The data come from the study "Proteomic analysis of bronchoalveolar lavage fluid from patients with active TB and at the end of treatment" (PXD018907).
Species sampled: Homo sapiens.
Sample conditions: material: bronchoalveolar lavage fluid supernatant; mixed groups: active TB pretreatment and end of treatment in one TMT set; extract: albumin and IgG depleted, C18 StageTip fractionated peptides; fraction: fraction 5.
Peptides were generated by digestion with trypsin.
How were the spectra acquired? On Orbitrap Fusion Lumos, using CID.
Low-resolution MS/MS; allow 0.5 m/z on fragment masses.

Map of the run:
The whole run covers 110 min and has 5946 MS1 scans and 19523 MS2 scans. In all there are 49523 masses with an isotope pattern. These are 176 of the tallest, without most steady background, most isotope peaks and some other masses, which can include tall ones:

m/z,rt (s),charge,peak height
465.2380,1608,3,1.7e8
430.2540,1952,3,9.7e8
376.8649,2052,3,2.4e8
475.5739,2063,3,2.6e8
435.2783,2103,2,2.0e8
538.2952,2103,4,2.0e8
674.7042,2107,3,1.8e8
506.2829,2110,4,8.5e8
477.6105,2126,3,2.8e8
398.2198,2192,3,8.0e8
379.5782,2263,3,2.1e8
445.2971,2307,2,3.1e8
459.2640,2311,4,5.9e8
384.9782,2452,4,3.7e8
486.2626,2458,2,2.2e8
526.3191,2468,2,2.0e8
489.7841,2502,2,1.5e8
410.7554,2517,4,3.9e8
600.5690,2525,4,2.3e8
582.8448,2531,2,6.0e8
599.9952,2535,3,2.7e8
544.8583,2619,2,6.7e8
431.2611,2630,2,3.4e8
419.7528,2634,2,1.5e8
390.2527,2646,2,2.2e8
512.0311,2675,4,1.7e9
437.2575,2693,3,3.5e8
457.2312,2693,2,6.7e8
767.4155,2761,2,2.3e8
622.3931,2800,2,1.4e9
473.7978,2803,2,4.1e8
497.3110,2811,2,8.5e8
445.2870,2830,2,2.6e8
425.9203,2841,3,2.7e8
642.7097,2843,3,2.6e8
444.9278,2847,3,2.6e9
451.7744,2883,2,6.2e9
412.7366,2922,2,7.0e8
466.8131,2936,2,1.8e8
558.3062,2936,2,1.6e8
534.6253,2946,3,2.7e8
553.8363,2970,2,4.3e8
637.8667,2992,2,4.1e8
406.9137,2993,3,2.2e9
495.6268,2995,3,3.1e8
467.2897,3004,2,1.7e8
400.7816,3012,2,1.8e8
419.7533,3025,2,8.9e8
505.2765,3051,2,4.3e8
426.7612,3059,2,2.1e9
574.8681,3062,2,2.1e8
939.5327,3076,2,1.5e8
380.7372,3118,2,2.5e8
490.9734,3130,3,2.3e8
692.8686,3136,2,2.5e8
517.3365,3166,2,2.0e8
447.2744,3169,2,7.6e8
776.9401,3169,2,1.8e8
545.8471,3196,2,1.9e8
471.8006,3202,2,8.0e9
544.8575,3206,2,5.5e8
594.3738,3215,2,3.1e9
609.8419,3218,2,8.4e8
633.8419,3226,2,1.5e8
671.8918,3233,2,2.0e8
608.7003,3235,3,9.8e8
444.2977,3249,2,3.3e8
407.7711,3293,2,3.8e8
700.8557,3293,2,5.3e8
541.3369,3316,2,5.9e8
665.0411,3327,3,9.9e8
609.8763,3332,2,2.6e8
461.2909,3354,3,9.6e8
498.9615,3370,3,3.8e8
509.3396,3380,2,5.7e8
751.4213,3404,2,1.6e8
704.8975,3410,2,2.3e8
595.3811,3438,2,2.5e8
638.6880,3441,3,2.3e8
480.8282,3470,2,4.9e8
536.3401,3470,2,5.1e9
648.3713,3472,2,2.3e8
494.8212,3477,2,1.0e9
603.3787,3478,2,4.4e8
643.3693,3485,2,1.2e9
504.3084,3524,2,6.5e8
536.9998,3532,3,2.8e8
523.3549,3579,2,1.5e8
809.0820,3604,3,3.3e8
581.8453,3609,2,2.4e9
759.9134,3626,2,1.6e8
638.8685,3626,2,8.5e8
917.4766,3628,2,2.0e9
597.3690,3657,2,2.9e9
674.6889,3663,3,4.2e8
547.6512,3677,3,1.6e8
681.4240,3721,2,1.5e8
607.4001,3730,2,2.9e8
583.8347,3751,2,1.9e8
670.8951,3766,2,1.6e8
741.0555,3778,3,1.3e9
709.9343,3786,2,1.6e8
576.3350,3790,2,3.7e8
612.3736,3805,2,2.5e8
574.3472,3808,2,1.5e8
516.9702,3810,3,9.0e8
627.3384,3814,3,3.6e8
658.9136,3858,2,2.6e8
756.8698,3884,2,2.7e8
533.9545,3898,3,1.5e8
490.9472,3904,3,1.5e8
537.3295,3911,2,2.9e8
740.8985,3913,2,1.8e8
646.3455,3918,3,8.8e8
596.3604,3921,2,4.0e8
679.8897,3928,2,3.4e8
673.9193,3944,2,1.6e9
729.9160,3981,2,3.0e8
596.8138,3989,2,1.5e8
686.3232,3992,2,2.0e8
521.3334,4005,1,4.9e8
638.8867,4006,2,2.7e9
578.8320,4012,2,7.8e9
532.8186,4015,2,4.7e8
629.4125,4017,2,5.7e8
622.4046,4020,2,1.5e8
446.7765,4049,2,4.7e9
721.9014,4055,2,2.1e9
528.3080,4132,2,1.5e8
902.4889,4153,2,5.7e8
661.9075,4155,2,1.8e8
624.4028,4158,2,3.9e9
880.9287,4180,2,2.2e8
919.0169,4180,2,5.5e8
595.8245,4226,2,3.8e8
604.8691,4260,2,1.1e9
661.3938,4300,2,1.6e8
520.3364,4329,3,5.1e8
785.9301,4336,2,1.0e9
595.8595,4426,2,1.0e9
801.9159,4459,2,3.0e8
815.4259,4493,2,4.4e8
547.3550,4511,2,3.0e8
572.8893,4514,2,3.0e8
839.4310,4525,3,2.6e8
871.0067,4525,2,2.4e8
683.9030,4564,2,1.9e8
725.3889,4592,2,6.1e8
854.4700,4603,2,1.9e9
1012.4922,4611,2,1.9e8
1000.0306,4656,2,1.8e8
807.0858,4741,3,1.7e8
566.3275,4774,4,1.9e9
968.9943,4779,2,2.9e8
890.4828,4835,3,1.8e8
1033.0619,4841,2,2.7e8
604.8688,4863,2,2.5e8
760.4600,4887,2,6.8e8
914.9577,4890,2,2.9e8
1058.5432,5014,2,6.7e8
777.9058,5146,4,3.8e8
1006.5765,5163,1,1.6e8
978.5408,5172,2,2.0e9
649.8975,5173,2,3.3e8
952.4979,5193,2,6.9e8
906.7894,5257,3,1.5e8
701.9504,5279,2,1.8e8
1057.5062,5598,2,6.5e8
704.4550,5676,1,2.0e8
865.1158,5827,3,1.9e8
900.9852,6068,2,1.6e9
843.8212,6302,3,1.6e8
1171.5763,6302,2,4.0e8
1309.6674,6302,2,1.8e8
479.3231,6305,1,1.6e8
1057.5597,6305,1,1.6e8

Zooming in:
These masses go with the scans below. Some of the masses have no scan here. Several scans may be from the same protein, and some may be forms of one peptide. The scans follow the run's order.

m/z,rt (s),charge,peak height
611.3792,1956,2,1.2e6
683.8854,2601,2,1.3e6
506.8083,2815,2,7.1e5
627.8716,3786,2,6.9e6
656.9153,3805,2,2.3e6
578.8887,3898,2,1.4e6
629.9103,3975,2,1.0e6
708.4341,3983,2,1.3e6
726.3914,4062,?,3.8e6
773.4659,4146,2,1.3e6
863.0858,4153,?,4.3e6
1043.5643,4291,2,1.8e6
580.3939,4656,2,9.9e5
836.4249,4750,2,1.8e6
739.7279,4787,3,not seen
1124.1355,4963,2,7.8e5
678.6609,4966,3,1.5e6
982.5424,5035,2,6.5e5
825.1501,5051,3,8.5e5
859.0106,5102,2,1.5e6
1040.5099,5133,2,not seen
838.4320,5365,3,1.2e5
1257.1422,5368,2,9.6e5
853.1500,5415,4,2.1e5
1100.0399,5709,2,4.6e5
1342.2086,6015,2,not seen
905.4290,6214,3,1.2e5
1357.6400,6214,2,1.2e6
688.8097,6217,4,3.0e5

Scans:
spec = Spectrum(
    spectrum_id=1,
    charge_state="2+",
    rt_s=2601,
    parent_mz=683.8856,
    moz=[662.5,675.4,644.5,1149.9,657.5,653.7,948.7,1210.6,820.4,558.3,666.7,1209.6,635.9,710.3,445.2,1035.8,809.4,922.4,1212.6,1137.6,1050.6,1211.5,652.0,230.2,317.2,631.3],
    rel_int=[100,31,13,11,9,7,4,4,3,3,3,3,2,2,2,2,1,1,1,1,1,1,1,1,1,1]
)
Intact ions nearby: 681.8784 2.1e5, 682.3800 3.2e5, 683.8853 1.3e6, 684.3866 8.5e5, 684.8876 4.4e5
Marked peaks:
* 317.2 = b1
* 445.2 = b2
* 558.3 = b3
* 657.5 = b4
* 710.3 = y5
* 820.4 = b5
* 948.7 = b6
Putative peptide: [TMT6plex]-SQLVYQSR[Deamidated]R
Conf.: moderate, 80%
From: Galectin-3-binding protein (LGALS3BP, Q08380), if the peptide is right

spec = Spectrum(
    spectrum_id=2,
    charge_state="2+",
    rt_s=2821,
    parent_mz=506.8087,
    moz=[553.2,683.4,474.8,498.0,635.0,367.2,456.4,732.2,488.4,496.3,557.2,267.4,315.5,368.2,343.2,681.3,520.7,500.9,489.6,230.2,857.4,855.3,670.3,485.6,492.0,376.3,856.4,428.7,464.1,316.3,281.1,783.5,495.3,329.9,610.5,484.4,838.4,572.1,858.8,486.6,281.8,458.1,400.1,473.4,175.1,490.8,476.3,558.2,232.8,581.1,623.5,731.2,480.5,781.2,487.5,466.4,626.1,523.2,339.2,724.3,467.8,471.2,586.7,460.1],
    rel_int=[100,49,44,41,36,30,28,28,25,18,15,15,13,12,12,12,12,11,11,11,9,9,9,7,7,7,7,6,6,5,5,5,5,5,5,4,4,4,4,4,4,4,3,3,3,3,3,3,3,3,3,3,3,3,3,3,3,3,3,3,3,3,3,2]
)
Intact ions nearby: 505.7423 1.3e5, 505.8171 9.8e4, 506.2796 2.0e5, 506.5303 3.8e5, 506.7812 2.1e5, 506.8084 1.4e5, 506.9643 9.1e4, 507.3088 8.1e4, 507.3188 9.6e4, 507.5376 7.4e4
Marked peaks:
* 175.1 = y1
* 343.2 = b1
* 456.4 = b2
* 460.1 = y4
* 498.0 = p-H2O(2+)
* 553.2 = b3
* 557.2 = y5
* 558.2 = y5 13C
* 670.3 = y6
* 724.3 = b5
* 838.4 = b6
Putative peptide: [TMT6plex]-LLPGNNR
Conf.: high, 95%
From: Intercellular adhesion molecule 1 (ICAM1, P05362)

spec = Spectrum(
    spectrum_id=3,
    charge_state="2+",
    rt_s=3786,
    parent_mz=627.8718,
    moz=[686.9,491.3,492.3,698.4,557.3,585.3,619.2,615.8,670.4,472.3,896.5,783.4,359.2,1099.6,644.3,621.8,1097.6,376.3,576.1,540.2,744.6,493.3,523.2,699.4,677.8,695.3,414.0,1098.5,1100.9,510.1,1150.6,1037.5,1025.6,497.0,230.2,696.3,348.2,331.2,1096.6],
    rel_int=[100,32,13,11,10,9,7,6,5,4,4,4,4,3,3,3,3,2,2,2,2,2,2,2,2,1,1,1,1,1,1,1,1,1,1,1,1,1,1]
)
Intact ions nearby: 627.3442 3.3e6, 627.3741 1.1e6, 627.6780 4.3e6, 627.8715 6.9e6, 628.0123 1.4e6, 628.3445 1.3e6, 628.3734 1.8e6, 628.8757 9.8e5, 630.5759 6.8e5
Against scan 2, the neutral mass is about 242.13 Da heavier. Recurring here: that scan's y6. Moved by the same mass: scan 2's b1 to 585.3 (b3 here), b2 to 698.4 (b4 here).
Marked peaks:
* 331.2 = a1
* 359.2 = b1
* 472.3 = b2
* 540.2 = y5-NH3
* 557.3 = a3 or y5
* 585.3 = b3
* 670.4 = y6
* 698.4 = b4
* 699.4 = b4 13C
* 783.4 = y7
* 896.5 = y8
Putative peptide: [TMT6plex]-ELLLPGNNR
Conf.: very high, 99%
From: Intercellular adhesion molecule 1 (ICAM1, P05362)

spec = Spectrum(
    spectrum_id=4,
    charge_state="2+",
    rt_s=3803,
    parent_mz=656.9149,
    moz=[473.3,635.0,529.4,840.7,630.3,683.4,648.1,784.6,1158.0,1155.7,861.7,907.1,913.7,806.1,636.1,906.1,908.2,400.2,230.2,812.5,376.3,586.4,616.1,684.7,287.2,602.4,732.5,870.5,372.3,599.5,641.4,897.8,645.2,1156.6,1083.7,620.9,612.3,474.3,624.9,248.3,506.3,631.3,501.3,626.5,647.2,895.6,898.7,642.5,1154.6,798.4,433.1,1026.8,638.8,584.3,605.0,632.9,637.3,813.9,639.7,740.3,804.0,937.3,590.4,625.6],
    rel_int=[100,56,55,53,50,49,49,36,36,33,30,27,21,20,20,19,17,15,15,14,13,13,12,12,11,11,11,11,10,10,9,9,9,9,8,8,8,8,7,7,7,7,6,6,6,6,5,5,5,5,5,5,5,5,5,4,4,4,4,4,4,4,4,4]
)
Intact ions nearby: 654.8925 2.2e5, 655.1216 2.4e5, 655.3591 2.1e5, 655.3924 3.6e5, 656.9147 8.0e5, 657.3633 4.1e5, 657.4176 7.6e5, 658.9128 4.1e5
Marked peaks:
* 287.2 = b1
* 372.3 = a2
* 376.3 = y1
* 400.2 = b2
* 473.3 = y2
* 474.3 = y2 13C
* 501.3 = a3
* 529.4 = b3
* 586.4 = y3
* 602.4 = a4
* 630.3 = b4
* 631.3 = b4 13C
* 648.1 = p-H2O(2+)
* 683.4 = y4
* 784.6 = y5
* 812.5 = a6
* 840.7 = b6
* 895.6 = y6-H2O
* 913.7 = y6
Putative peptide: [TMT6plex]-GIETPLPK[TMT6plex]
Conf.: very high, 99%
From: Intercellular adhesion molecule 1 (ICAM1, P05362)

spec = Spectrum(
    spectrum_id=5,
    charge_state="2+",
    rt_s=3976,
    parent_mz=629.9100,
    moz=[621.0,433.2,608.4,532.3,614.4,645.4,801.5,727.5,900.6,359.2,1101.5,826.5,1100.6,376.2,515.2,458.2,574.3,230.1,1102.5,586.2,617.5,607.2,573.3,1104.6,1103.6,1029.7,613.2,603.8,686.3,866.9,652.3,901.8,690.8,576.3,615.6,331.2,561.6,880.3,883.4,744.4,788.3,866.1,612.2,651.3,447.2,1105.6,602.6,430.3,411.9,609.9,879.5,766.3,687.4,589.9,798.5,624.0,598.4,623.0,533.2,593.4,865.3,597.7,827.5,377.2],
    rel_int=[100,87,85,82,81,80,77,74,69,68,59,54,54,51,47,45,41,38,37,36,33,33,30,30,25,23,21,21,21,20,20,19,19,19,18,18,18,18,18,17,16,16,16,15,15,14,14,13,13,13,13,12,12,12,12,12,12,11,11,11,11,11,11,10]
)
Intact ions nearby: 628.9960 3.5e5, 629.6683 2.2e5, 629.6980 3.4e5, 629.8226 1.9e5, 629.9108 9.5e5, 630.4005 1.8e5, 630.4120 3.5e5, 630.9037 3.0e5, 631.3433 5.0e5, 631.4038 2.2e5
Marked peaks:
* 331.2 = a1
* 359.2 = b1
* 376.2 = y1
* 377.2 = y1 13C
* 430.3 = a2
* 433.2 = y2
* 458.2 = b2
* 515.2 = b3
* 532.3 = y3
* 533.2 = y3 13C
* 614.4 = b4
* 621.0 = p-H2O(2+)
* 645.4 = y4
* 727.5 = b5
* 744.4 = y5
* 801.5 = y6
* 826.5 = b6
* 827.5 = b6 13C
* 883.4 = b7
* 900.6 = y7
* 901.8 = y7 13C
Putative peptide: [TMT6plex]-EVGVLVGK[TMT6plex]
Conf.: very high, 99%
From: Profilin-1 (PFN1, P07737)

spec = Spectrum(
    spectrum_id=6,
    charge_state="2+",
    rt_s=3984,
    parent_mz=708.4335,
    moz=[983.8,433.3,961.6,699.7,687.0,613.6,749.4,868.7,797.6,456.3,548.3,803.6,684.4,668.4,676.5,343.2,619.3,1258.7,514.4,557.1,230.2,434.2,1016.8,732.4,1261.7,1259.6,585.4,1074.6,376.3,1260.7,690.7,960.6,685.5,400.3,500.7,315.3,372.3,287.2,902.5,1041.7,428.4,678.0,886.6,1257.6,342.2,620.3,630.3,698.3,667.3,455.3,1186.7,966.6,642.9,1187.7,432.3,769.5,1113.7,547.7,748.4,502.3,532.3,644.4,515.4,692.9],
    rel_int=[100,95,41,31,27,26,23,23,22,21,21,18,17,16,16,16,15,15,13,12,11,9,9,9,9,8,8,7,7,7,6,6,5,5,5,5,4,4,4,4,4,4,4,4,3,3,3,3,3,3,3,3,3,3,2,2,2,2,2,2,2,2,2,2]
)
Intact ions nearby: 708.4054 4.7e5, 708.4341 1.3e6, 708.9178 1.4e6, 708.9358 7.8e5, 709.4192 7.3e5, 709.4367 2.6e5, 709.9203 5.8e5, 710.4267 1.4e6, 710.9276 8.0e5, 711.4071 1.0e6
Marked peaks:
* 287.2 = b1
* 372.3 = a2
* 376.3 = y1
* 400.3 = b2
* 433.3 = y2
* 434.2 = y2 13C
* 514.4 = b3
* 515.4 = b3 13C
* 548.3 = y3
* 585.4 = a4
* 613.6 = b4
* 619.3 = y4
* 620.3 = y4 13C
* 684.4 = b5
* 685.5 = b5 13C
* 699.7 = p-H2O(2+)
* 732.4 = y5
* 797.6 = b6
* 803.6 = y6
* 868.7 = b7
* 902.5 = y7
* 966.6 = b8-NH3
* 983.8 = b8
* 1016.8 = y8
Putative peptide: [TMT6plex]-GINVALAN[Deamidated]GK[TMT6plex]
Conf.: very high, 99%
From: Protein FAM3C (FAM3C, Q92520)

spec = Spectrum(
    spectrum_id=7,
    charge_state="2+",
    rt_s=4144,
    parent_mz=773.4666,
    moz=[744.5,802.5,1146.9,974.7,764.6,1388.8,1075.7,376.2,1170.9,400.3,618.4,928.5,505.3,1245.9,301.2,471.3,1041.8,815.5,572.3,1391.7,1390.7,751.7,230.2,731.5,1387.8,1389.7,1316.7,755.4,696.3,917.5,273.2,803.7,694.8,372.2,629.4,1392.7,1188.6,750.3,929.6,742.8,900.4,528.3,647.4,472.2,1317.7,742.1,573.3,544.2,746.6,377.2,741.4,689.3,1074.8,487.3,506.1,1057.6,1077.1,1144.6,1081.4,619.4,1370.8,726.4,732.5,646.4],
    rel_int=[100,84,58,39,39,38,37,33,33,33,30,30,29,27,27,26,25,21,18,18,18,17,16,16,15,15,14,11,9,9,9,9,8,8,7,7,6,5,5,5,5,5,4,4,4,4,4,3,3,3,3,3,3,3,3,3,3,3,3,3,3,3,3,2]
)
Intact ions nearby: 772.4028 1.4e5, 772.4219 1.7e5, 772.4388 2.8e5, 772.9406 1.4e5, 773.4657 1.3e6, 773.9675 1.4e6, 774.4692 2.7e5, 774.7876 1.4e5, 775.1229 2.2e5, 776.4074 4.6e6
Marked peaks:
* 273.2 = a1
* 301.2 = b1
* 372.2 = a2
* 376.2 = y1
* 377.2 = y1 13C
* 400.3 = b2
* 471.3 = b3
* 472.2 = b3 13C
* 487.3 = y2-H2O
* 505.3 = y2
* 506.1 = y2 13C
* 572.3 = b4
* 573.3 = b4 13C
* 618.4 = y3
* 619.4 = y3 13C
* 629.4 = b5
* 726.4 = b6-H2O
* 731.5 = y4
* 732.5 = y4 13C
* 744.5 = b6
* 764.6 = p-H2O(2+)
* 802.5 = y5
* 803.7 = y5 13C
* 815.5 = b7
* 917.5 = y6
* 928.5 = b8
* 929.6 = b8 13C
* 974.7 = y7
* 1057.6 = y8-H2O
* 1075.7 = y8
Putative peptide: [TMT6plex]-AVATGDALLEK[TMT6plex]
Conf.: very high, 99%
From: Galectin-3-binding protein (LGALS3BP, Q08380)

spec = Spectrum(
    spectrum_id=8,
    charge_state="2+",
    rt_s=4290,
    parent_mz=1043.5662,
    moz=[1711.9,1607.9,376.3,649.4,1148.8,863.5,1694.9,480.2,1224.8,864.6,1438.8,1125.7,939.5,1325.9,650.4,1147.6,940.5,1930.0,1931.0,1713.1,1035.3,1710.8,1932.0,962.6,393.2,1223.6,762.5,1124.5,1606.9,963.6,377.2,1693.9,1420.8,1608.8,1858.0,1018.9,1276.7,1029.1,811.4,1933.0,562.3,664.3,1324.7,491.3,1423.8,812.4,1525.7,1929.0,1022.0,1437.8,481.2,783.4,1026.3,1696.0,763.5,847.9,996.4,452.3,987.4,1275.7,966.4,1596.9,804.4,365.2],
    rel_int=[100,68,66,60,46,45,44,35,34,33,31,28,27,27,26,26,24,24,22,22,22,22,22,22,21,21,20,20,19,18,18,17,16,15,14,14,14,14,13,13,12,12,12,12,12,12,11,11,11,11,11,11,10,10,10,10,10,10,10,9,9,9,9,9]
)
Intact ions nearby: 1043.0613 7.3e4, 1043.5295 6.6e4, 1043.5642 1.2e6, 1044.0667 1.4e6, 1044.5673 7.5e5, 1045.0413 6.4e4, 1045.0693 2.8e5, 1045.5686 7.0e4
Marked peaks:
* 365.2 = a1
* 376.3 = y1
* 377.2 = y1 13C
* 393.2 = b1
* 452.3 = a2
* 480.2 = b2
* 481.2 = b2 13C
* 491.3 = y2
* 562.3 = y3
* 649.4 = y4
* 650.4 = y4 13C
* 664.3 = b4
* 762.5 = y5
* 763.5 = y5 13C
* 783.4 = a5
* 811.4 = b5
* 847.9 = y14(2+)
* 863.5 = y6
* 939.5 = b6
* 962.6 = y7
* 996.4 = b7
* 1124.5 = b8
* 1147.6 = y9
* 1223.6 = b9
* 1275.7 = y10
* 1324.7 = b10
* 1420.8 = b11-NH3
* 1437.8 = b11
* 1606.9 = y13
* 1693.9 = y14
* 1710.8 = b14
Putative peptide: [TMT6plex]-YSPSFQGQVTISADK[TMT6plex]
Conf.: very high, 99%
From: Immunoglobulin heavy variable 5-51 (IGHV5-51, A0A0C4DH38)

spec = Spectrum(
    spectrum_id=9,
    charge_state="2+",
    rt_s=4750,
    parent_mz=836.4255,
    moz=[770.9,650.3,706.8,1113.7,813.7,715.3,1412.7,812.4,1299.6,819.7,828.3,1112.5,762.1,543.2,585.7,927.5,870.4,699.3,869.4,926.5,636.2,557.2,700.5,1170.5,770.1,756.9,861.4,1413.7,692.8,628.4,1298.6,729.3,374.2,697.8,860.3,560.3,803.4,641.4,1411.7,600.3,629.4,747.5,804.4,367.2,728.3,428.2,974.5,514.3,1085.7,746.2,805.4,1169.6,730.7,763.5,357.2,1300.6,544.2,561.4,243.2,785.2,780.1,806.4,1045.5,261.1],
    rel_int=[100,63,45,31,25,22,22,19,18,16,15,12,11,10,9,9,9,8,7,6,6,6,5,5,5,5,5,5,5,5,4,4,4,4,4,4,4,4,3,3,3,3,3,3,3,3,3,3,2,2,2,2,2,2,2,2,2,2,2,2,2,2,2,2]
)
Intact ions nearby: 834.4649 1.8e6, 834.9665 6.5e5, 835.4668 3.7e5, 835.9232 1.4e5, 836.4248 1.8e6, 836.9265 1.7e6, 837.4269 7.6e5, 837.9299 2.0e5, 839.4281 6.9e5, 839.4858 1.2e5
Marked peaks:
* 243.2 = y2-H2O
* 261.1 = y2
* 357.2 = y3-NH3
* 367.2 = b1
* 374.2 = y3
* 514.3 = b2
* 543.2 = y5-NH3
* 544.2 = y5-NH3 13C
* 560.3 = y5
* 600.3 = a3
* 628.4 = b3
* 650.3 = b10(2+)
* 699.3 = b4
* 706.8 = b11(2+)
* 728.3 = y6-H2O
* 729.3 = y6-NH3
* 803.4 = y7
* 812.4 = b5
* 828.3 = p-NH3(2+)
* 860.3 = y8
* 869.4 = b6
* 926.5 = b7
* 1112.5 = b8
* 1169.6 = b9
* 1298.6 = b10
* 1411.7 = b11
Putative peptide: [TMT6plex]-HFNALGGWGELQN
Conf.: very high, 99%
From: Leukotriene A-4 hydrolase (LTA4H, P09960)

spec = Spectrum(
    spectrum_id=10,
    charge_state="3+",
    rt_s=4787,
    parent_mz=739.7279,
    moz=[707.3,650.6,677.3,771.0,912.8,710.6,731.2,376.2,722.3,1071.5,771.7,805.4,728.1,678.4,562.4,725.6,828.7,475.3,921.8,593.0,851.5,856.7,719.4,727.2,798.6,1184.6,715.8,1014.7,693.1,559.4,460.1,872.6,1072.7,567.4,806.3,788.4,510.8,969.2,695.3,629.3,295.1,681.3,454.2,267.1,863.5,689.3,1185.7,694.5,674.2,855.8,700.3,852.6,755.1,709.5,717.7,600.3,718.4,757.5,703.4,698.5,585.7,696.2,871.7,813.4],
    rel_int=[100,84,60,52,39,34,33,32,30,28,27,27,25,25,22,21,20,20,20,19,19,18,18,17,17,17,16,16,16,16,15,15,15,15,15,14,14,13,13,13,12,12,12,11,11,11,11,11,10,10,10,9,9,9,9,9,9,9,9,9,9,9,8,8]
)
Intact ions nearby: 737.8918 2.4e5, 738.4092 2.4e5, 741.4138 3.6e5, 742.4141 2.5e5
Marked peaks:
* 376.2 = y1
* 475.3 = y2
* 562.4 = y3
* 585.7 = b9(2+)
* 629.3 = b3
* 650.6 = b10(2+)
* 677.3 = y4
* 678.4 = y4 13C
* 700.3 = b4
* 707.3 = b11(2+)
* 771.0 = b12(2+)
* 805.4 = y5
* 806.3 = y5 13C
* 813.4 = b5
* 912.8 = b15-H2O(2+) or b15-NH3(2+)
Putative peptide: [TMT6plex]-HFN[Deamidated]ALGGWGELQN[Deamidated]SVK[TMT6plex]
Conf.: high, 90%
From: Leukotriene A-4 hydrolase (LTA4H, P09960)

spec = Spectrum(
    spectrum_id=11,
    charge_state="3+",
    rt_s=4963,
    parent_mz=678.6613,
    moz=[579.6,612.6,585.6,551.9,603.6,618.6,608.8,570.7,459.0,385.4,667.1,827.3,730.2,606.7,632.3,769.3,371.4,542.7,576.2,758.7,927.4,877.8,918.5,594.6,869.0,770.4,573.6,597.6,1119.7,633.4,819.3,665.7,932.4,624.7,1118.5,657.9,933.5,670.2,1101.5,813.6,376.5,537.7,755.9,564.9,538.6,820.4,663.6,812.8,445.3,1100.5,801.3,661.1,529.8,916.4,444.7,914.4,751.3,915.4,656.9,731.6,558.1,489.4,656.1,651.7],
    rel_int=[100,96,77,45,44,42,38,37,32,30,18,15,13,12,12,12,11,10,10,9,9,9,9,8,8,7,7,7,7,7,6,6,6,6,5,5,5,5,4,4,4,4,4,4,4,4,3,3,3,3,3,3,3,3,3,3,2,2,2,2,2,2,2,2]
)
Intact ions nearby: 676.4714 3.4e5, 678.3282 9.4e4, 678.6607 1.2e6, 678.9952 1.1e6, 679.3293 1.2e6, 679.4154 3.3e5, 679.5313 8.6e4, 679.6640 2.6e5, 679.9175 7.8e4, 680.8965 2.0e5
Marked peaks:
* 385.4 = b4(2+)
* 459.0 = b5(2+)
* 489.4 = a2
* 551.9 = b6(2+) or b11(3+)
* 576.2 = y5
* 585.6 = b12(3+)
* 618.6 = b13(3+)
* 632.3 = b3
* 730.2 = b9(2+)
* 758.7 = b10(2+)
* 769.3 = b4
* 770.4 = b4 13C
* 819.3 = y7
* 820.4 = y7 13C
* 827.3 = b11(2+)
* 877.8 = b12(2+)
* 916.4 = b5
* 927.4 = b13(2+)
* 932.4 = y8
* 1118.5 = y9
Putative peptide: [TMT6plex]-TWDHFWLNEGHTVY
Conf.: very high, 99%
From: Leukotriene A-4 hydrolase (LTA4H, P09960)

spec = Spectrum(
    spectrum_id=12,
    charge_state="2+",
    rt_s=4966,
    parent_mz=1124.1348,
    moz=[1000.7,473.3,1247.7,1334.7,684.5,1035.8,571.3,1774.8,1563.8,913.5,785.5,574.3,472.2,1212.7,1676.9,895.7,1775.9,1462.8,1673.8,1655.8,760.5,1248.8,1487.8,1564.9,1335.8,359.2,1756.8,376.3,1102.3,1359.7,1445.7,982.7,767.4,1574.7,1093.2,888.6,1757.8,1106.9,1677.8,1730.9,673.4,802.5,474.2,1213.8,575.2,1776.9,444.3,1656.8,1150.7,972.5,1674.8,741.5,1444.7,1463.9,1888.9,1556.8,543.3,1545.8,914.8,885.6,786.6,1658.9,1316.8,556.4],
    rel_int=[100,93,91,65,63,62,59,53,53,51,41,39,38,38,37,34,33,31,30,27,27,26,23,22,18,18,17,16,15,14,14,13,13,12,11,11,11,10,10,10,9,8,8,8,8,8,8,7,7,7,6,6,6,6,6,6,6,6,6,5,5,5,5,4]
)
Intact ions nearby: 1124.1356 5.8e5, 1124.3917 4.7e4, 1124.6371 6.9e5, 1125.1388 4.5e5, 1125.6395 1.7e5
Marked peaks:
* 359.2 = b1
* 376.3 = y1
* 444.3 = a2
* 472.2 = b2
* 473.3 = y2
* 474.2 = y2 13C
* 543.3 = a3
* 556.4 = y3-H2O
* 571.3 = b3
* 574.3 = y3
* 575.2 = y3 13C
* 673.4 = y4
* 684.5 = b4
* 760.5 = y5
* 767.4 = b5-H2O
* 785.5 = b5
* 786.6 = b5 13C
* 885.6 = a6
* 888.6 = y6
* 913.5 = b6
* 972.5 = a7
* 1000.7 = b7
* 1150.7 = y8
* 1212.7 = b9
* 1213.8 = b9 13C
* 1247.7 = y9
* 1248.8 = y9 13C
* 1316.8 = y10-H2O
* 1334.7 = y10
* 1335.8 = y10 13C
* 1359.7 = b10
* 1444.7 = y11-H2O
* 1445.7 = y11-NH3
* 1462.8 = y11
* 1463.9 = y11 13C
* 1487.8 = b11
* 1545.8 = y12-H2O
* 1556.8 = b12-H2O
* 1563.8 = y12
* 1564.9 = y12 13C
* 1574.7 = b12
* 1655.8 = b13-H2O
* 1658.9 = y13-H2O
* 1673.8 = b13
* 1674.8 = b13 13C
* 1676.9 = y13
* 1677.8 = y13 13C
* 1756.8 = b14-H2O
* 1757.8 = b14-H2O 13C
* 1774.8 = b14
* 1888.9 = y15
Putative peptide: [TMT6plex]-EIVLTQSPDFQSVTPK[TMT6plex]
Conf.: very high, 99%
From: Immunoglobulin kappa variable 6D-21 (IGKV6D-21, A0A0A0MT36) (or a close relative)

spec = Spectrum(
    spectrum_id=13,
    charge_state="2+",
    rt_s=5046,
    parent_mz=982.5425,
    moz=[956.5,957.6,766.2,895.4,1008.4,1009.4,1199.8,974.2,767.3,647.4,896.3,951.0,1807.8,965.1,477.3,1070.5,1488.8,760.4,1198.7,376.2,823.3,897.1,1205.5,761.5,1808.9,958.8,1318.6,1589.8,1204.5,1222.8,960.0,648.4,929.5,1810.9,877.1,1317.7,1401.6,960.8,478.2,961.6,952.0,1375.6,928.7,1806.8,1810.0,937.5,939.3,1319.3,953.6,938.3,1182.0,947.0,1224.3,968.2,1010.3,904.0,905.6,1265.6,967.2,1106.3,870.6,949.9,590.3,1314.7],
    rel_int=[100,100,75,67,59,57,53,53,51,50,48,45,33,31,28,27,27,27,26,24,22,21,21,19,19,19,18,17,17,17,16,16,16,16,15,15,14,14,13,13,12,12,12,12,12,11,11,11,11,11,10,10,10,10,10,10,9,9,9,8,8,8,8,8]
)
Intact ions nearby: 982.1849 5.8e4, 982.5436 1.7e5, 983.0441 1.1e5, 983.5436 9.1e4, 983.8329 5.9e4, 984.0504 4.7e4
Marked peaks:
* 376.2 = y1
* 477.3 = y2
* 590.3 = y3
* 647.4 = y4
* 648.4 = y4 13C
* 760.4 = y5
* 766.2 = b5
* 895.4 = b6
* 896.3 = b6 13C
* 956.5 = y7
* 1008.4 = b7
* 1198.7 = y9
* 1204.5 = b9
* 1317.7 = b10
Putative peptide: [TMT6plex]-SC[Carbamidomethyl]SSDELPVLGLTK[TMT6plex]
Conf.: very high, 99%
From: Galectin-3-binding protein (LGALS3BP, Q08380)

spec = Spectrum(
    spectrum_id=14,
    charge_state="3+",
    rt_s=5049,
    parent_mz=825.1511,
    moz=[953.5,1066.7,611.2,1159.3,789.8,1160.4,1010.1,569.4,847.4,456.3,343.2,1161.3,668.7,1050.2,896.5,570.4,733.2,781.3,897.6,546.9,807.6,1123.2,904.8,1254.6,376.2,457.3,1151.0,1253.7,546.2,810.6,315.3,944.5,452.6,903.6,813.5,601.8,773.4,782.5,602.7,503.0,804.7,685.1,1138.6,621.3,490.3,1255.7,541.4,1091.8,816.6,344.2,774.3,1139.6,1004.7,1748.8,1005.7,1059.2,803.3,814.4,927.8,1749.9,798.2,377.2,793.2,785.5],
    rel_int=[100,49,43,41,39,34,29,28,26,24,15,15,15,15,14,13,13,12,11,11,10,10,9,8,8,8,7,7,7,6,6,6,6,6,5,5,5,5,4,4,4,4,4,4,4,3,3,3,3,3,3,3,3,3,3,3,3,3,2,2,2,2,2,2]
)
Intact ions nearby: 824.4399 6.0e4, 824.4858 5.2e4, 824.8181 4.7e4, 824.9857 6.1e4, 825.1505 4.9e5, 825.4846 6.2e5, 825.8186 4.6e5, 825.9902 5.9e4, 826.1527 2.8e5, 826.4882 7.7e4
Marked peaks:
* 315.3 = a1
* 343.2 = b1
* 376.2 = y1
* 377.2 = y1 13C
* 456.3 = b2
* 457.3 = b2 13C
* 503.0 = y5(2+)
* 541.4 = a3
* 569.4 = b3
* 570.4 = b3 13C
* 611.2 = y7(2+)
* 668.7 = y8(2+)
* 733.2 = y9(2+)
* 789.8 = y10(2+)
* 847.4 = y11(2+)
* 896.5 = b6
* 903.6 = y4
* 904.8 = y12(2+)
* 1004.7 = y5
* 1091.8 = y6
* 1138.6 = b8
* 1139.6 = b8 13C
* 1253.7 = b9
Putative peptide: [TMT6plex]-ILLPDDIEDESTGLK[TMT6plex]K[TMT6plex]
Conf.: very high, 99%
From: Leukocyte elastase inhibitor (SERPINB1, P30740)

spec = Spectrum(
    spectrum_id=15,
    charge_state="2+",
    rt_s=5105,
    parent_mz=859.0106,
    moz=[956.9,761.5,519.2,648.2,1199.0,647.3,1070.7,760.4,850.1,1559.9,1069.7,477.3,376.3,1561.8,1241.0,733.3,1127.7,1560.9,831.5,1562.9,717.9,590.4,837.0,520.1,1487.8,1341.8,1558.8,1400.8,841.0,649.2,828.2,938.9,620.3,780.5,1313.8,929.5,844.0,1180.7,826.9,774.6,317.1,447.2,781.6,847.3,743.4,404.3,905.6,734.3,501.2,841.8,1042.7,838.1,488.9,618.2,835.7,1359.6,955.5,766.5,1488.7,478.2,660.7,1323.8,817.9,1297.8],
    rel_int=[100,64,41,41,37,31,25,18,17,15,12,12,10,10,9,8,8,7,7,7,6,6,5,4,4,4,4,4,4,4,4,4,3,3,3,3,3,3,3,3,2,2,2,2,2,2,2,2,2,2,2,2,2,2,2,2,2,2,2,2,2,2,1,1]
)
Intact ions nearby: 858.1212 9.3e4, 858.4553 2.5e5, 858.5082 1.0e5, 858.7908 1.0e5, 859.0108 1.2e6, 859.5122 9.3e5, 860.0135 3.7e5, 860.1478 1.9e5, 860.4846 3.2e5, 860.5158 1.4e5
Against scan 13, this peptide measures about 247.06 Da lighter. Recurring here: that scan's y2, y3, y4, y5, y7 and y9. Moved by the same mass: scan 13's b5 to 519.2 (b3 here), b6 to 648.2 (b4 here), b7 to 761.5 (b5 here), b10 to 1070.7 (b8 here).
Marked peaks:
* 317.1 = b1
* 376.3 = y1 or a2
* 404.3 = b2
* 477.3 = y2
* 478.2 = y2 13C
* 501.2 = b3-H2O
* 519.2 = b3
* 520.1 = b3 13C
* 590.4 = y3
* 620.3 = a4
* 647.3 = y4
* 648.2 = b4
* 649.2 = b4 13C
* 733.3 = a5
* 743.4 = b5-H2O
* 760.4 = y5
* 761.5 = b5
* 850.1 = p-H2O(2+)
* 929.5 = a7
* 956.9 = y7
* 1069.7 = y8
* 1070.7 = b8
* 1127.7 = b9
* 1180.7 = y9-H2O
* 1199.0 = y9
* 1241.0 = b10
* 1323.8 = b11-H2O
* 1341.8 = b11
* 1400.8 = y11
Putative peptide: [TMT6plex]-SSDELPVLGLTK[TMT6plex]
Conf.: very high, 99%
From: Galectin-3-binding protein (LGALS3BP, Q08380)

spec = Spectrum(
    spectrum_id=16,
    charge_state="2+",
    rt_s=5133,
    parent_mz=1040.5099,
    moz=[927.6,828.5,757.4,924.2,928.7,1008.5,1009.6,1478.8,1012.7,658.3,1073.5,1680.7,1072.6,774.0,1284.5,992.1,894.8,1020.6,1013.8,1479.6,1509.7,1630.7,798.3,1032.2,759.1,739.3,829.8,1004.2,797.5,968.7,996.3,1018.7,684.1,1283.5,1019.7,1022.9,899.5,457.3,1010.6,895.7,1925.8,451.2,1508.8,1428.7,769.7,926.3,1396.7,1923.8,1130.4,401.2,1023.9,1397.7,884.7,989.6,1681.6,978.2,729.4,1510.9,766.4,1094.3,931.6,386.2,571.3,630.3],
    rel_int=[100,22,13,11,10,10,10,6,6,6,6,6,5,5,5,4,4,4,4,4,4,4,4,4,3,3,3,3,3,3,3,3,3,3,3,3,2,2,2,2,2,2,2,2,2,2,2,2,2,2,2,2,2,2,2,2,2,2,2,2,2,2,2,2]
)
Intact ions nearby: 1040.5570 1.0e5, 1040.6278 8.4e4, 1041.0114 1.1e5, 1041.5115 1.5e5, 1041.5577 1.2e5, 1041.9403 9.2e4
Marked peaks:
* 451.2 = y3
* 766.4 = y6
* 797.5 = b5
* 1008.5 = y8
* 1072.6 = b7
* 1283.5 = y10
Putative peptide: [TMT6plex]-GNPWIC[Carbamidomethyl]DQNLSDLYR
Conf.: moderate, 70%
From: Leucine-rich alpha-2-glycoprotein (LRG1, P02750), if the peptide is right

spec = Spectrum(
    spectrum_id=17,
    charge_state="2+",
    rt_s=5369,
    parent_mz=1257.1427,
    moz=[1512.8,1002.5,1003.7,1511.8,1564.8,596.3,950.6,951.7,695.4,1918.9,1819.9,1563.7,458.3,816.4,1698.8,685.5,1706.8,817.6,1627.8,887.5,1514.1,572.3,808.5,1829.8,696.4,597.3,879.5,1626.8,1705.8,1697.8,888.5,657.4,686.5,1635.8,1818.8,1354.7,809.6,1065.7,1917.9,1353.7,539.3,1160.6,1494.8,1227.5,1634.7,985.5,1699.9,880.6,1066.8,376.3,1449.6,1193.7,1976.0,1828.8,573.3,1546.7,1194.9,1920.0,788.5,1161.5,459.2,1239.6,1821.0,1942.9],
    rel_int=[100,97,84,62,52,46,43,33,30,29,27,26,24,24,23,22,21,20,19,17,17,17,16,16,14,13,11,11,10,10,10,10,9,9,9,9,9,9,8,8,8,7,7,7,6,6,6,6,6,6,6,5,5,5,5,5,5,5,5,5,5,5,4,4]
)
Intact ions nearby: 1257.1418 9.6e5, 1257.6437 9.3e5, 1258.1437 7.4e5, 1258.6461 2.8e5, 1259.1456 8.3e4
Marked peaks:
* 376.3 = y1
* 458.3 = b2
* 459.2 = b2 13C
* 539.3 = y2
* 572.3 = b3
* 573.3 = b3 13C
* 596.3 = y3
* 597.3 = y3 13C
* 657.4 = a4
* 685.5 = b4
* 686.5 = b4 13C
* 695.4 = y4
* 696.4 = y4 13C
* 788.5 = a5
* 808.5 = y5
* 809.6 = y5 13C
* 816.4 = b5
* 879.5 = y6
* 880.6 = y6 13C
* 887.5 = b6
* 888.5 = b6 13C
* 950.6 = y7
* 951.7 = y7 13C
* 985.5 = b7-NH3
* 1002.5 = b7
* 1065.7 = y8
* 1066.8 = y8 13C
* 1160.6 = b9
* 1161.5 = b9 13C
* 1193.7 = y9
* 1353.7 = y10
* 1494.8 = y12-NH3
* 1511.8 = y12
* 1546.7 = b12-NH3
* 1563.7 = b12
* 1626.8 = y13
* 1634.7 = b13
* 1697.8 = y14
* 1705.8 = b14
* 1818.8 = b15
* 1828.8 = y15
* 1917.9 = b16
Putative peptide: [TMT6plex]-IDNLMADGTC[Carbamidomethyl]QDAAIVGYK[TMT6plex]
Conf.: very high, 99%
From: Profilin-1 (PFN1, P07737)

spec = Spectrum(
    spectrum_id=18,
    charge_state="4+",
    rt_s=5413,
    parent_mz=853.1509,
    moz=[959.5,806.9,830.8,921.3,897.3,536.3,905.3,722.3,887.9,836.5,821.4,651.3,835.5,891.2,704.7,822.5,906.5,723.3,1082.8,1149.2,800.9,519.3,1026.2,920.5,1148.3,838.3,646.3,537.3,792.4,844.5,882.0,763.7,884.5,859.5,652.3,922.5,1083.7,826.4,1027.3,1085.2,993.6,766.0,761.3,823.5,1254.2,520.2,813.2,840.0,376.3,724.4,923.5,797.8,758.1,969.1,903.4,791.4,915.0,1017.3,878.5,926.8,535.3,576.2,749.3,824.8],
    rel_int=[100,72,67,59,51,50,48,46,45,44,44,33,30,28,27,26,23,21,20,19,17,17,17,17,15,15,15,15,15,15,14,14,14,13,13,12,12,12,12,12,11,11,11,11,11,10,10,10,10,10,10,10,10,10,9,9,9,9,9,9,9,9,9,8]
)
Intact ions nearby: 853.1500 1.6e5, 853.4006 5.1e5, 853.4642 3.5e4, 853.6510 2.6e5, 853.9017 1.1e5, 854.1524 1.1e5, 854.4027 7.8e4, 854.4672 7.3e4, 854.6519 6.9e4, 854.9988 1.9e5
Marked peaks:
* 376.3 = y1
* 519.3 = b3
* 536.3 = y2
* 537.3 = y2 13C
* 576.2 = b4
* 651.3 = y3
* 652.3 = y3 13C
* 722.3 = y4
* 723.3 = y4 13C
* 761.3 = b6
* 821.4 = b14(2+)
* 835.5 = y5
* 993.6 = y7
* 1026.2 = y16(2+)
* 1082.8 = y17(2+)
* 1148.3 = y18(2+)
Putative peptide: [TMT6plex]-AAFGQGSGPIMLDEVQC[Carbamidomethyl]TGTEASLADC[Carbamidomethyl]K[TMT6plex] with a calcium ion in place of two protons (+37.947 Da); the site is not settled
Conf.: high, 90%
From: Galectin-3-binding protein (LGALS3BP, Q08380)

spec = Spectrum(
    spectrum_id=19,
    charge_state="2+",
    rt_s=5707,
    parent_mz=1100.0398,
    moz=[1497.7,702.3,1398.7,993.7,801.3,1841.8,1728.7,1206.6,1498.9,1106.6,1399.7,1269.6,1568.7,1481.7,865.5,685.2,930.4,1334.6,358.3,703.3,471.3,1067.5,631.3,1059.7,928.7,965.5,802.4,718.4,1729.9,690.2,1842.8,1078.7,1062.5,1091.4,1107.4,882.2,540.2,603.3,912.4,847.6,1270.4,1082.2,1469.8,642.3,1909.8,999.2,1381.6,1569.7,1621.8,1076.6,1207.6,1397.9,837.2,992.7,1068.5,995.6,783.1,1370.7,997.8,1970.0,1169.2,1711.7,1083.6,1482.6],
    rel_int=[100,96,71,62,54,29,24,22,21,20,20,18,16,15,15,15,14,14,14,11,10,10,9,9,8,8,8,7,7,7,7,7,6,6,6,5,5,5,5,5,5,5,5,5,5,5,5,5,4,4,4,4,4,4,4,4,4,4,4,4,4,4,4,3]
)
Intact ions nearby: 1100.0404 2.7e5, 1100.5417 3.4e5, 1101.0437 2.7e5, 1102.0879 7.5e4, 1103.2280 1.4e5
Marked peaks:
* 358.3 = b1
* 471.3 = b2
* 603.3 = a3
* 631.3 = b3
* 685.2 = y5-NH3
* 690.2 = a4
* 702.3 = y5
* 703.3 = y5 13C
* 718.4 = b4
* 801.3 = y6
* 802.4 = y6 13C
* 847.6 = b5-H2O
* 865.5 = b5
* 912.4 = y7-H2O
* 930.4 = y7
* 965.5 = a6
* 993.7 = b6
* 1076.6 = y8-NH3
* 1106.6 = b7
* 1107.4 = b7 13C
* 1206.6 = y9
* 1207.6 = y9 13C
* 1269.6 = b8
* 1334.6 = y10
* 1370.7 = a9
* 1381.6 = b9-NH3
* 1398.7 = b9
* 1399.7 = b9 13C
* 1469.8 = a10
* 1481.7 = y11
* 1482.6 = y11 13C
* 1497.7 = b10
* 1568.7 = y12
* 1569.7 = y12 13C
* 1711.7 = y13-NH3
* 1728.7 = y13
* 1729.9 = y13 13C
* 1841.8 = y14
* 1842.8 = y14 13C
Putative peptide: [TMT6plex]-QLC[Carbamidomethyl]SFQIYEVPWEDR
Conf.: very high, 99%
From: Cystatin-SA (CST2, P09228)

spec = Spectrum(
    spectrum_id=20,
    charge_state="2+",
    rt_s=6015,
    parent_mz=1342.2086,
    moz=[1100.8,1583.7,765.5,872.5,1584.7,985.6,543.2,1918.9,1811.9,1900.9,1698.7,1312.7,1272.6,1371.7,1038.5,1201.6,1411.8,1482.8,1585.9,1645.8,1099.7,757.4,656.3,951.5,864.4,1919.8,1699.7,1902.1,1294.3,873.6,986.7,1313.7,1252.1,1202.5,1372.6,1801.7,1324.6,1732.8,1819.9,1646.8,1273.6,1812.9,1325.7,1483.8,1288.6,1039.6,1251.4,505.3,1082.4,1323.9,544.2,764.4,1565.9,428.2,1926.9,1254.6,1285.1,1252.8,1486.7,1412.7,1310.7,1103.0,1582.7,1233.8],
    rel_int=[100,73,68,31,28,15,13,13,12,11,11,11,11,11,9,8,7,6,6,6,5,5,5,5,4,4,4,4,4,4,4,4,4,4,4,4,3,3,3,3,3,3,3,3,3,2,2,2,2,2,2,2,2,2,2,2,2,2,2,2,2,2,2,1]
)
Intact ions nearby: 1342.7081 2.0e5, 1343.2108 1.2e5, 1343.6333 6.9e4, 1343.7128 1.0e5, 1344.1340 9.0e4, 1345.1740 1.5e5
Marked peaks:
* 428.2 = b2
* 505.3 = y2
* 543.2 = b3
* 544.2 = b3 13C
* 656.3 = b4
* 757.4 = b5
* 765.5 = y4
* 864.4 = y5
* 872.5 = b6
* 873.6 = b6 13C
* 951.5 = y6
* 985.6 = b7
* 986.7 = b7 13C
* 1038.5 = y7
* 1039.6 = y7 13C
* 1201.6 = y8
* 1202.5 = y8 13C
* 1254.6 = y9-H2O
* 1272.6 = y9
* 1273.6 = y9 13C
* 1312.7 = b10
* 1313.7 = b10 13C
* 1371.7 = y10
* 1372.6 = y10 13C
* 1411.8 = b11
* 1412.7 = b11 13C
* 1482.8 = b12
* 1483.8 = b12 13C
* 1486.7 = y11
* 1565.9 = y12-H2O
* 1583.7 = y12
* 1584.7 = y12 13C
* 1645.8 = b13
* 1646.8 = b13 13C
* 1698.7 = y13
* 1699.7 = y13 13C
* 1732.8 = b14
* 1801.7 = b15-H2O
* 1811.9 = y14
* 1812.9 = y14 13C
* 1819.9 = b15
* 1900.9 = b16-H2O
* 1902.1 = b16-H2O 13C
* 1918.9 = b16
* 1919.8 = b16 13C
* 1926.9 = y15
Putative peptide: [TMT6plex]-VVDLTDIDPDVAYSSVPYEK[TMT6plex]
Conf.: very high, 99%
From: Leukotriene A-4 hydrolase (LTA4H, P09960)

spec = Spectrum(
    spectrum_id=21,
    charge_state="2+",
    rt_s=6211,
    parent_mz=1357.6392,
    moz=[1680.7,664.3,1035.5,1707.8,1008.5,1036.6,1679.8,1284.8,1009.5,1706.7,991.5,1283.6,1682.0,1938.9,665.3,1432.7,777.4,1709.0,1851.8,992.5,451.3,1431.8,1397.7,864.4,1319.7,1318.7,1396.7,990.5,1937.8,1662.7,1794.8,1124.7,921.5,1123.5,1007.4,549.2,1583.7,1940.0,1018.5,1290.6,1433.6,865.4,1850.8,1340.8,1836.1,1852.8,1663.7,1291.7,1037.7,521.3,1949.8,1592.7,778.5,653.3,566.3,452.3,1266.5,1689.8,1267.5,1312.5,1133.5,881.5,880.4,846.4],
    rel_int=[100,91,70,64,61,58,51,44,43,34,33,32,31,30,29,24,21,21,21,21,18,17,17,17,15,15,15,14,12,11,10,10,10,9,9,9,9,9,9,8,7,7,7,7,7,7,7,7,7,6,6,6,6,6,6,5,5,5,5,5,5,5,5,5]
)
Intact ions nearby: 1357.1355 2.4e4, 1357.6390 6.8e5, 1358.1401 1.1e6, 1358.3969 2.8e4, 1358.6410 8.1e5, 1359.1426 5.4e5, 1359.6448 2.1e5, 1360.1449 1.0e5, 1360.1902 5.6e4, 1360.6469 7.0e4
Marked peaks:
* 451.3 = y3
* 452.3 = y3 13C
* 521.3 = a3
* 549.2 = b3 or y4-NH3
* 566.3 = y4
* 653.3 = y5
* 664.3 = b4
* 665.3 = b4 13C
* 777.4 = b5
* 778.5 = b5 13C
* 846.4 = b6-H2O
* 864.4 = b6
* 865.4 = b6 13C
* 880.4 = y7
* 921.5 = b7
* 990.5 = y8-H2O
* 991.5 = y8-NH3
* 992.5 = y8-NH3 13C
* 1007.4 = a8
* 1008.5 = y8
* 1009.5 = y8 13C
* 1018.5 = b8-NH3
* 1035.5 = b8
* 1036.6 = b8 13C
* 1123.5 = y9
* 1266.5 = y10-NH3
* 1267.5 = y10-NH3 13C
* 1283.6 = y10
* 1290.6 = a10
* 1318.7 = b10
* 1319.7 = b10 13C
* 1396.7 = y11
* 1431.8 = b11
* 1662.7 = y13-NH3
* 1663.7 = y13-NH3 13C
* 1679.8 = y13
* 1689.8 = b13-NH3
* 1706.7 = b13
* 1850.8 = y15
* 1937.8 = y16
Putative peptide: [TMT6plex]-DGFDISGNPWIC[Carbamidomethyl]DQNLSDLYR
Conf.: very high, 99%
From: Leucine-rich alpha-2-glycoprotein (LRG1, P02750)

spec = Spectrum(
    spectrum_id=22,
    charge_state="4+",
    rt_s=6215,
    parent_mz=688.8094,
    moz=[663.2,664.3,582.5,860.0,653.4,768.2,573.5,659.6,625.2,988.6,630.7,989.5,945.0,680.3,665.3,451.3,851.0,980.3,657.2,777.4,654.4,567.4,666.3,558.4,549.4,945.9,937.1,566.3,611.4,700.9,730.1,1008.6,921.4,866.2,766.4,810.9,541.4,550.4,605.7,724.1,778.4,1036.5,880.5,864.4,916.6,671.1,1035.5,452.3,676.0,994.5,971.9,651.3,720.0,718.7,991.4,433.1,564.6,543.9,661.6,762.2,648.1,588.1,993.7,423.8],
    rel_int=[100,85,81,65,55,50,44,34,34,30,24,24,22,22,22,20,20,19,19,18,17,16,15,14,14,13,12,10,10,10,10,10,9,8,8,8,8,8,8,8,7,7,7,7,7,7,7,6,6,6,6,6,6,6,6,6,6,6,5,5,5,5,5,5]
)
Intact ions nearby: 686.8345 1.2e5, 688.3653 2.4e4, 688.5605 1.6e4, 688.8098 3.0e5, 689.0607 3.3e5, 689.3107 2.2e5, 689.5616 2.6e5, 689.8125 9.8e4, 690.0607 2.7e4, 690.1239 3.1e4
Against scan 21, the neutral mass is about 37.94 Da heavier. The peaks in common include that scan's b5, b7, b8, y3, y4, y5, y7 and y8.
Marked peaks:
* 451.3 = y3
* 452.3 = y3 13C
* 549.4 = b3
* 566.3 = y4
* 653.4 = y5
* 654.4 = y5 13C
* 659.6 = b10(2+)
* 766.4 = y6
* 777.4 = b5
* 778.4 = b5 13C
* 810.9 = y12(2+)
* 880.5 = y7
* 916.6 = y14(2+)
* 921.4 = b7
* 937.1 = b14(2+)
* 945.0 = y15(2+)
* 988.6 = y16(2+)
* 1008.6 = y8
* 1035.5 = b8
Putative peptide: [TMT6plex]-DGFDISGNPWIC[Carbamidomethyl]DQNLSDLYR, carrying a calcium ion in place of two protons (+37.947 Da) at an undetermined site
Conf.: high, 90%
From: Leucine-rich alpha-2-glycoprotein (LRG1, P02750)

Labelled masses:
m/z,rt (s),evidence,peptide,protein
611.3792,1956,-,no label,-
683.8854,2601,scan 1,[TMT6plex]-SQLVYQSR[Deamidated]R (uncertain),"LGALS3BP, if the peptide is right"
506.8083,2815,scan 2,[TMT6plex]-LLPGNNR,ICAM1
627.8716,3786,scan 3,[TMT6plex]-ELLLPGNNR,ICAM1
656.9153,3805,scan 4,[TMT6plex]-GIETPLPK[TMT6plex],ICAM1
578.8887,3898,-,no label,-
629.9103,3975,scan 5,[TMT6plex]-EVGVLVGK[TMT6plex],PFN1
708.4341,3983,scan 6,[TMT6plex]-GINVALAN[Deamidated]GK[TMT6plex],FAM3C
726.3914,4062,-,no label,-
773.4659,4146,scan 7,[TMT6plex]-AVATGDALLEK[TMT6plex],LGALS3BP
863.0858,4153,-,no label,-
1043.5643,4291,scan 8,[TMT6plex]-YSPSFQGQVTISADK[TMT6plex],IGHV5-51
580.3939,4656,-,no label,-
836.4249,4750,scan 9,[TMT6plex]-HFNALGGWGELQN,LTA4H
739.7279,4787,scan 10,[TMT6plex]-HFN[Deamidated]ALGGWGELQN[Deamidated]SVK[TMT6plex],LTA4H
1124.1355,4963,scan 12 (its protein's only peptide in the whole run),[TMT6plex]-EIVLTQSPDFQSVTPK[TMT6plex],IGKV6D-21 (or a close relative) (rests on one peptide)
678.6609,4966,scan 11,[TMT6plex]-TWDHFWLNEGHTVY,LTA4H
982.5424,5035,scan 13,[TMT6plex]-SC[Carbamidomethyl]SSDELPVLGLTK[TMT6plex],LGALS3BP
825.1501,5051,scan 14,[TMT6plex]-ILLPDDIEDESTGLK[TMT6plex]K[TMT6plex],SERPINB1
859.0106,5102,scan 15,[TMT6plex]-SSDELPVLGLTK[TMT6plex],LGALS3BP
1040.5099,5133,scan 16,[TMT6plex]-GNPWIC[Carbamidomethyl]DQNLSDLYR (uncertain),"LRG1, if the peptide is right"
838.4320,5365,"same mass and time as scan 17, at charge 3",[TMT6plex]-IDNLMADGTC[Carbamidomethyl]QDAAIVGYK[TMT6plex],PFN1
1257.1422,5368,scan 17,[TMT6plex]-IDNLMADGTC[Carbamidomethyl]QDAAIVGYK[TMT6plex],PFN1
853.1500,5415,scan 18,[TMT6plex]-AAFGQGSGPIMLDEVQC[Carbamidomethyl]TGTEASLADC[Carbamidomethyl]K[TMT6plex] with a calcium ion in place of two protons (+37.947 Da); the site is not settled,LGALS3BP
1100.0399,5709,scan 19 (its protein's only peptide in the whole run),[TMT6plex]-QLC[Carbamidomethyl]SFQIYEVPWEDR,CST2 (rests on one peptide)
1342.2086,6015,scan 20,[TMT6plex]-VVDLTDIDPDVAYSSVPYEK[TMT6plex],LTA4H
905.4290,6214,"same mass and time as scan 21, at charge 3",[TMT6plex]-DGFDISGNPWIC[Carbamidomethyl]DQNLSDLYR,LRG1
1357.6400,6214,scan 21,[TMT6plex]-DGFDISGNPWIC[Carbamidomethyl]DQNLSDLYR,LRG1
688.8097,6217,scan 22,"[TMT6plex]-DGFDISGNPWIC[Carbamidomethyl]DQNLSDLYR, carrying a calcium ion in place of two protons (+37.947 Da) at an undetermined site",LRG1

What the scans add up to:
- Scans 2, 3 and 4: 3 peptides of Intercellular adhesion molecule 1 (ICAM1, P05362). These scans cover residues 59-66 and 68-76 of its 532 residues.
- Scans 5 and 17: 2 peptides of Profilin-1 (PFN1, P07737). These scans cover residues 8-26 and 47-54 of its 140 residues.
- Scans 7, 13, 15 and 18: 4 peptides of Galectin-3-binding protein (LGALS3BP, Q08380). These scans cover residues 77-104, 267-277 and 495-508 of its 585 residues. Scan 1 may belong here too.
- Scans 9, 10, 11 and 20: 4 peptides of Leukotriene A-4 hydrolase (LTA4H, P09960). These scans cover residues 311-324, 340-355 and 367-386 of its 611 residues.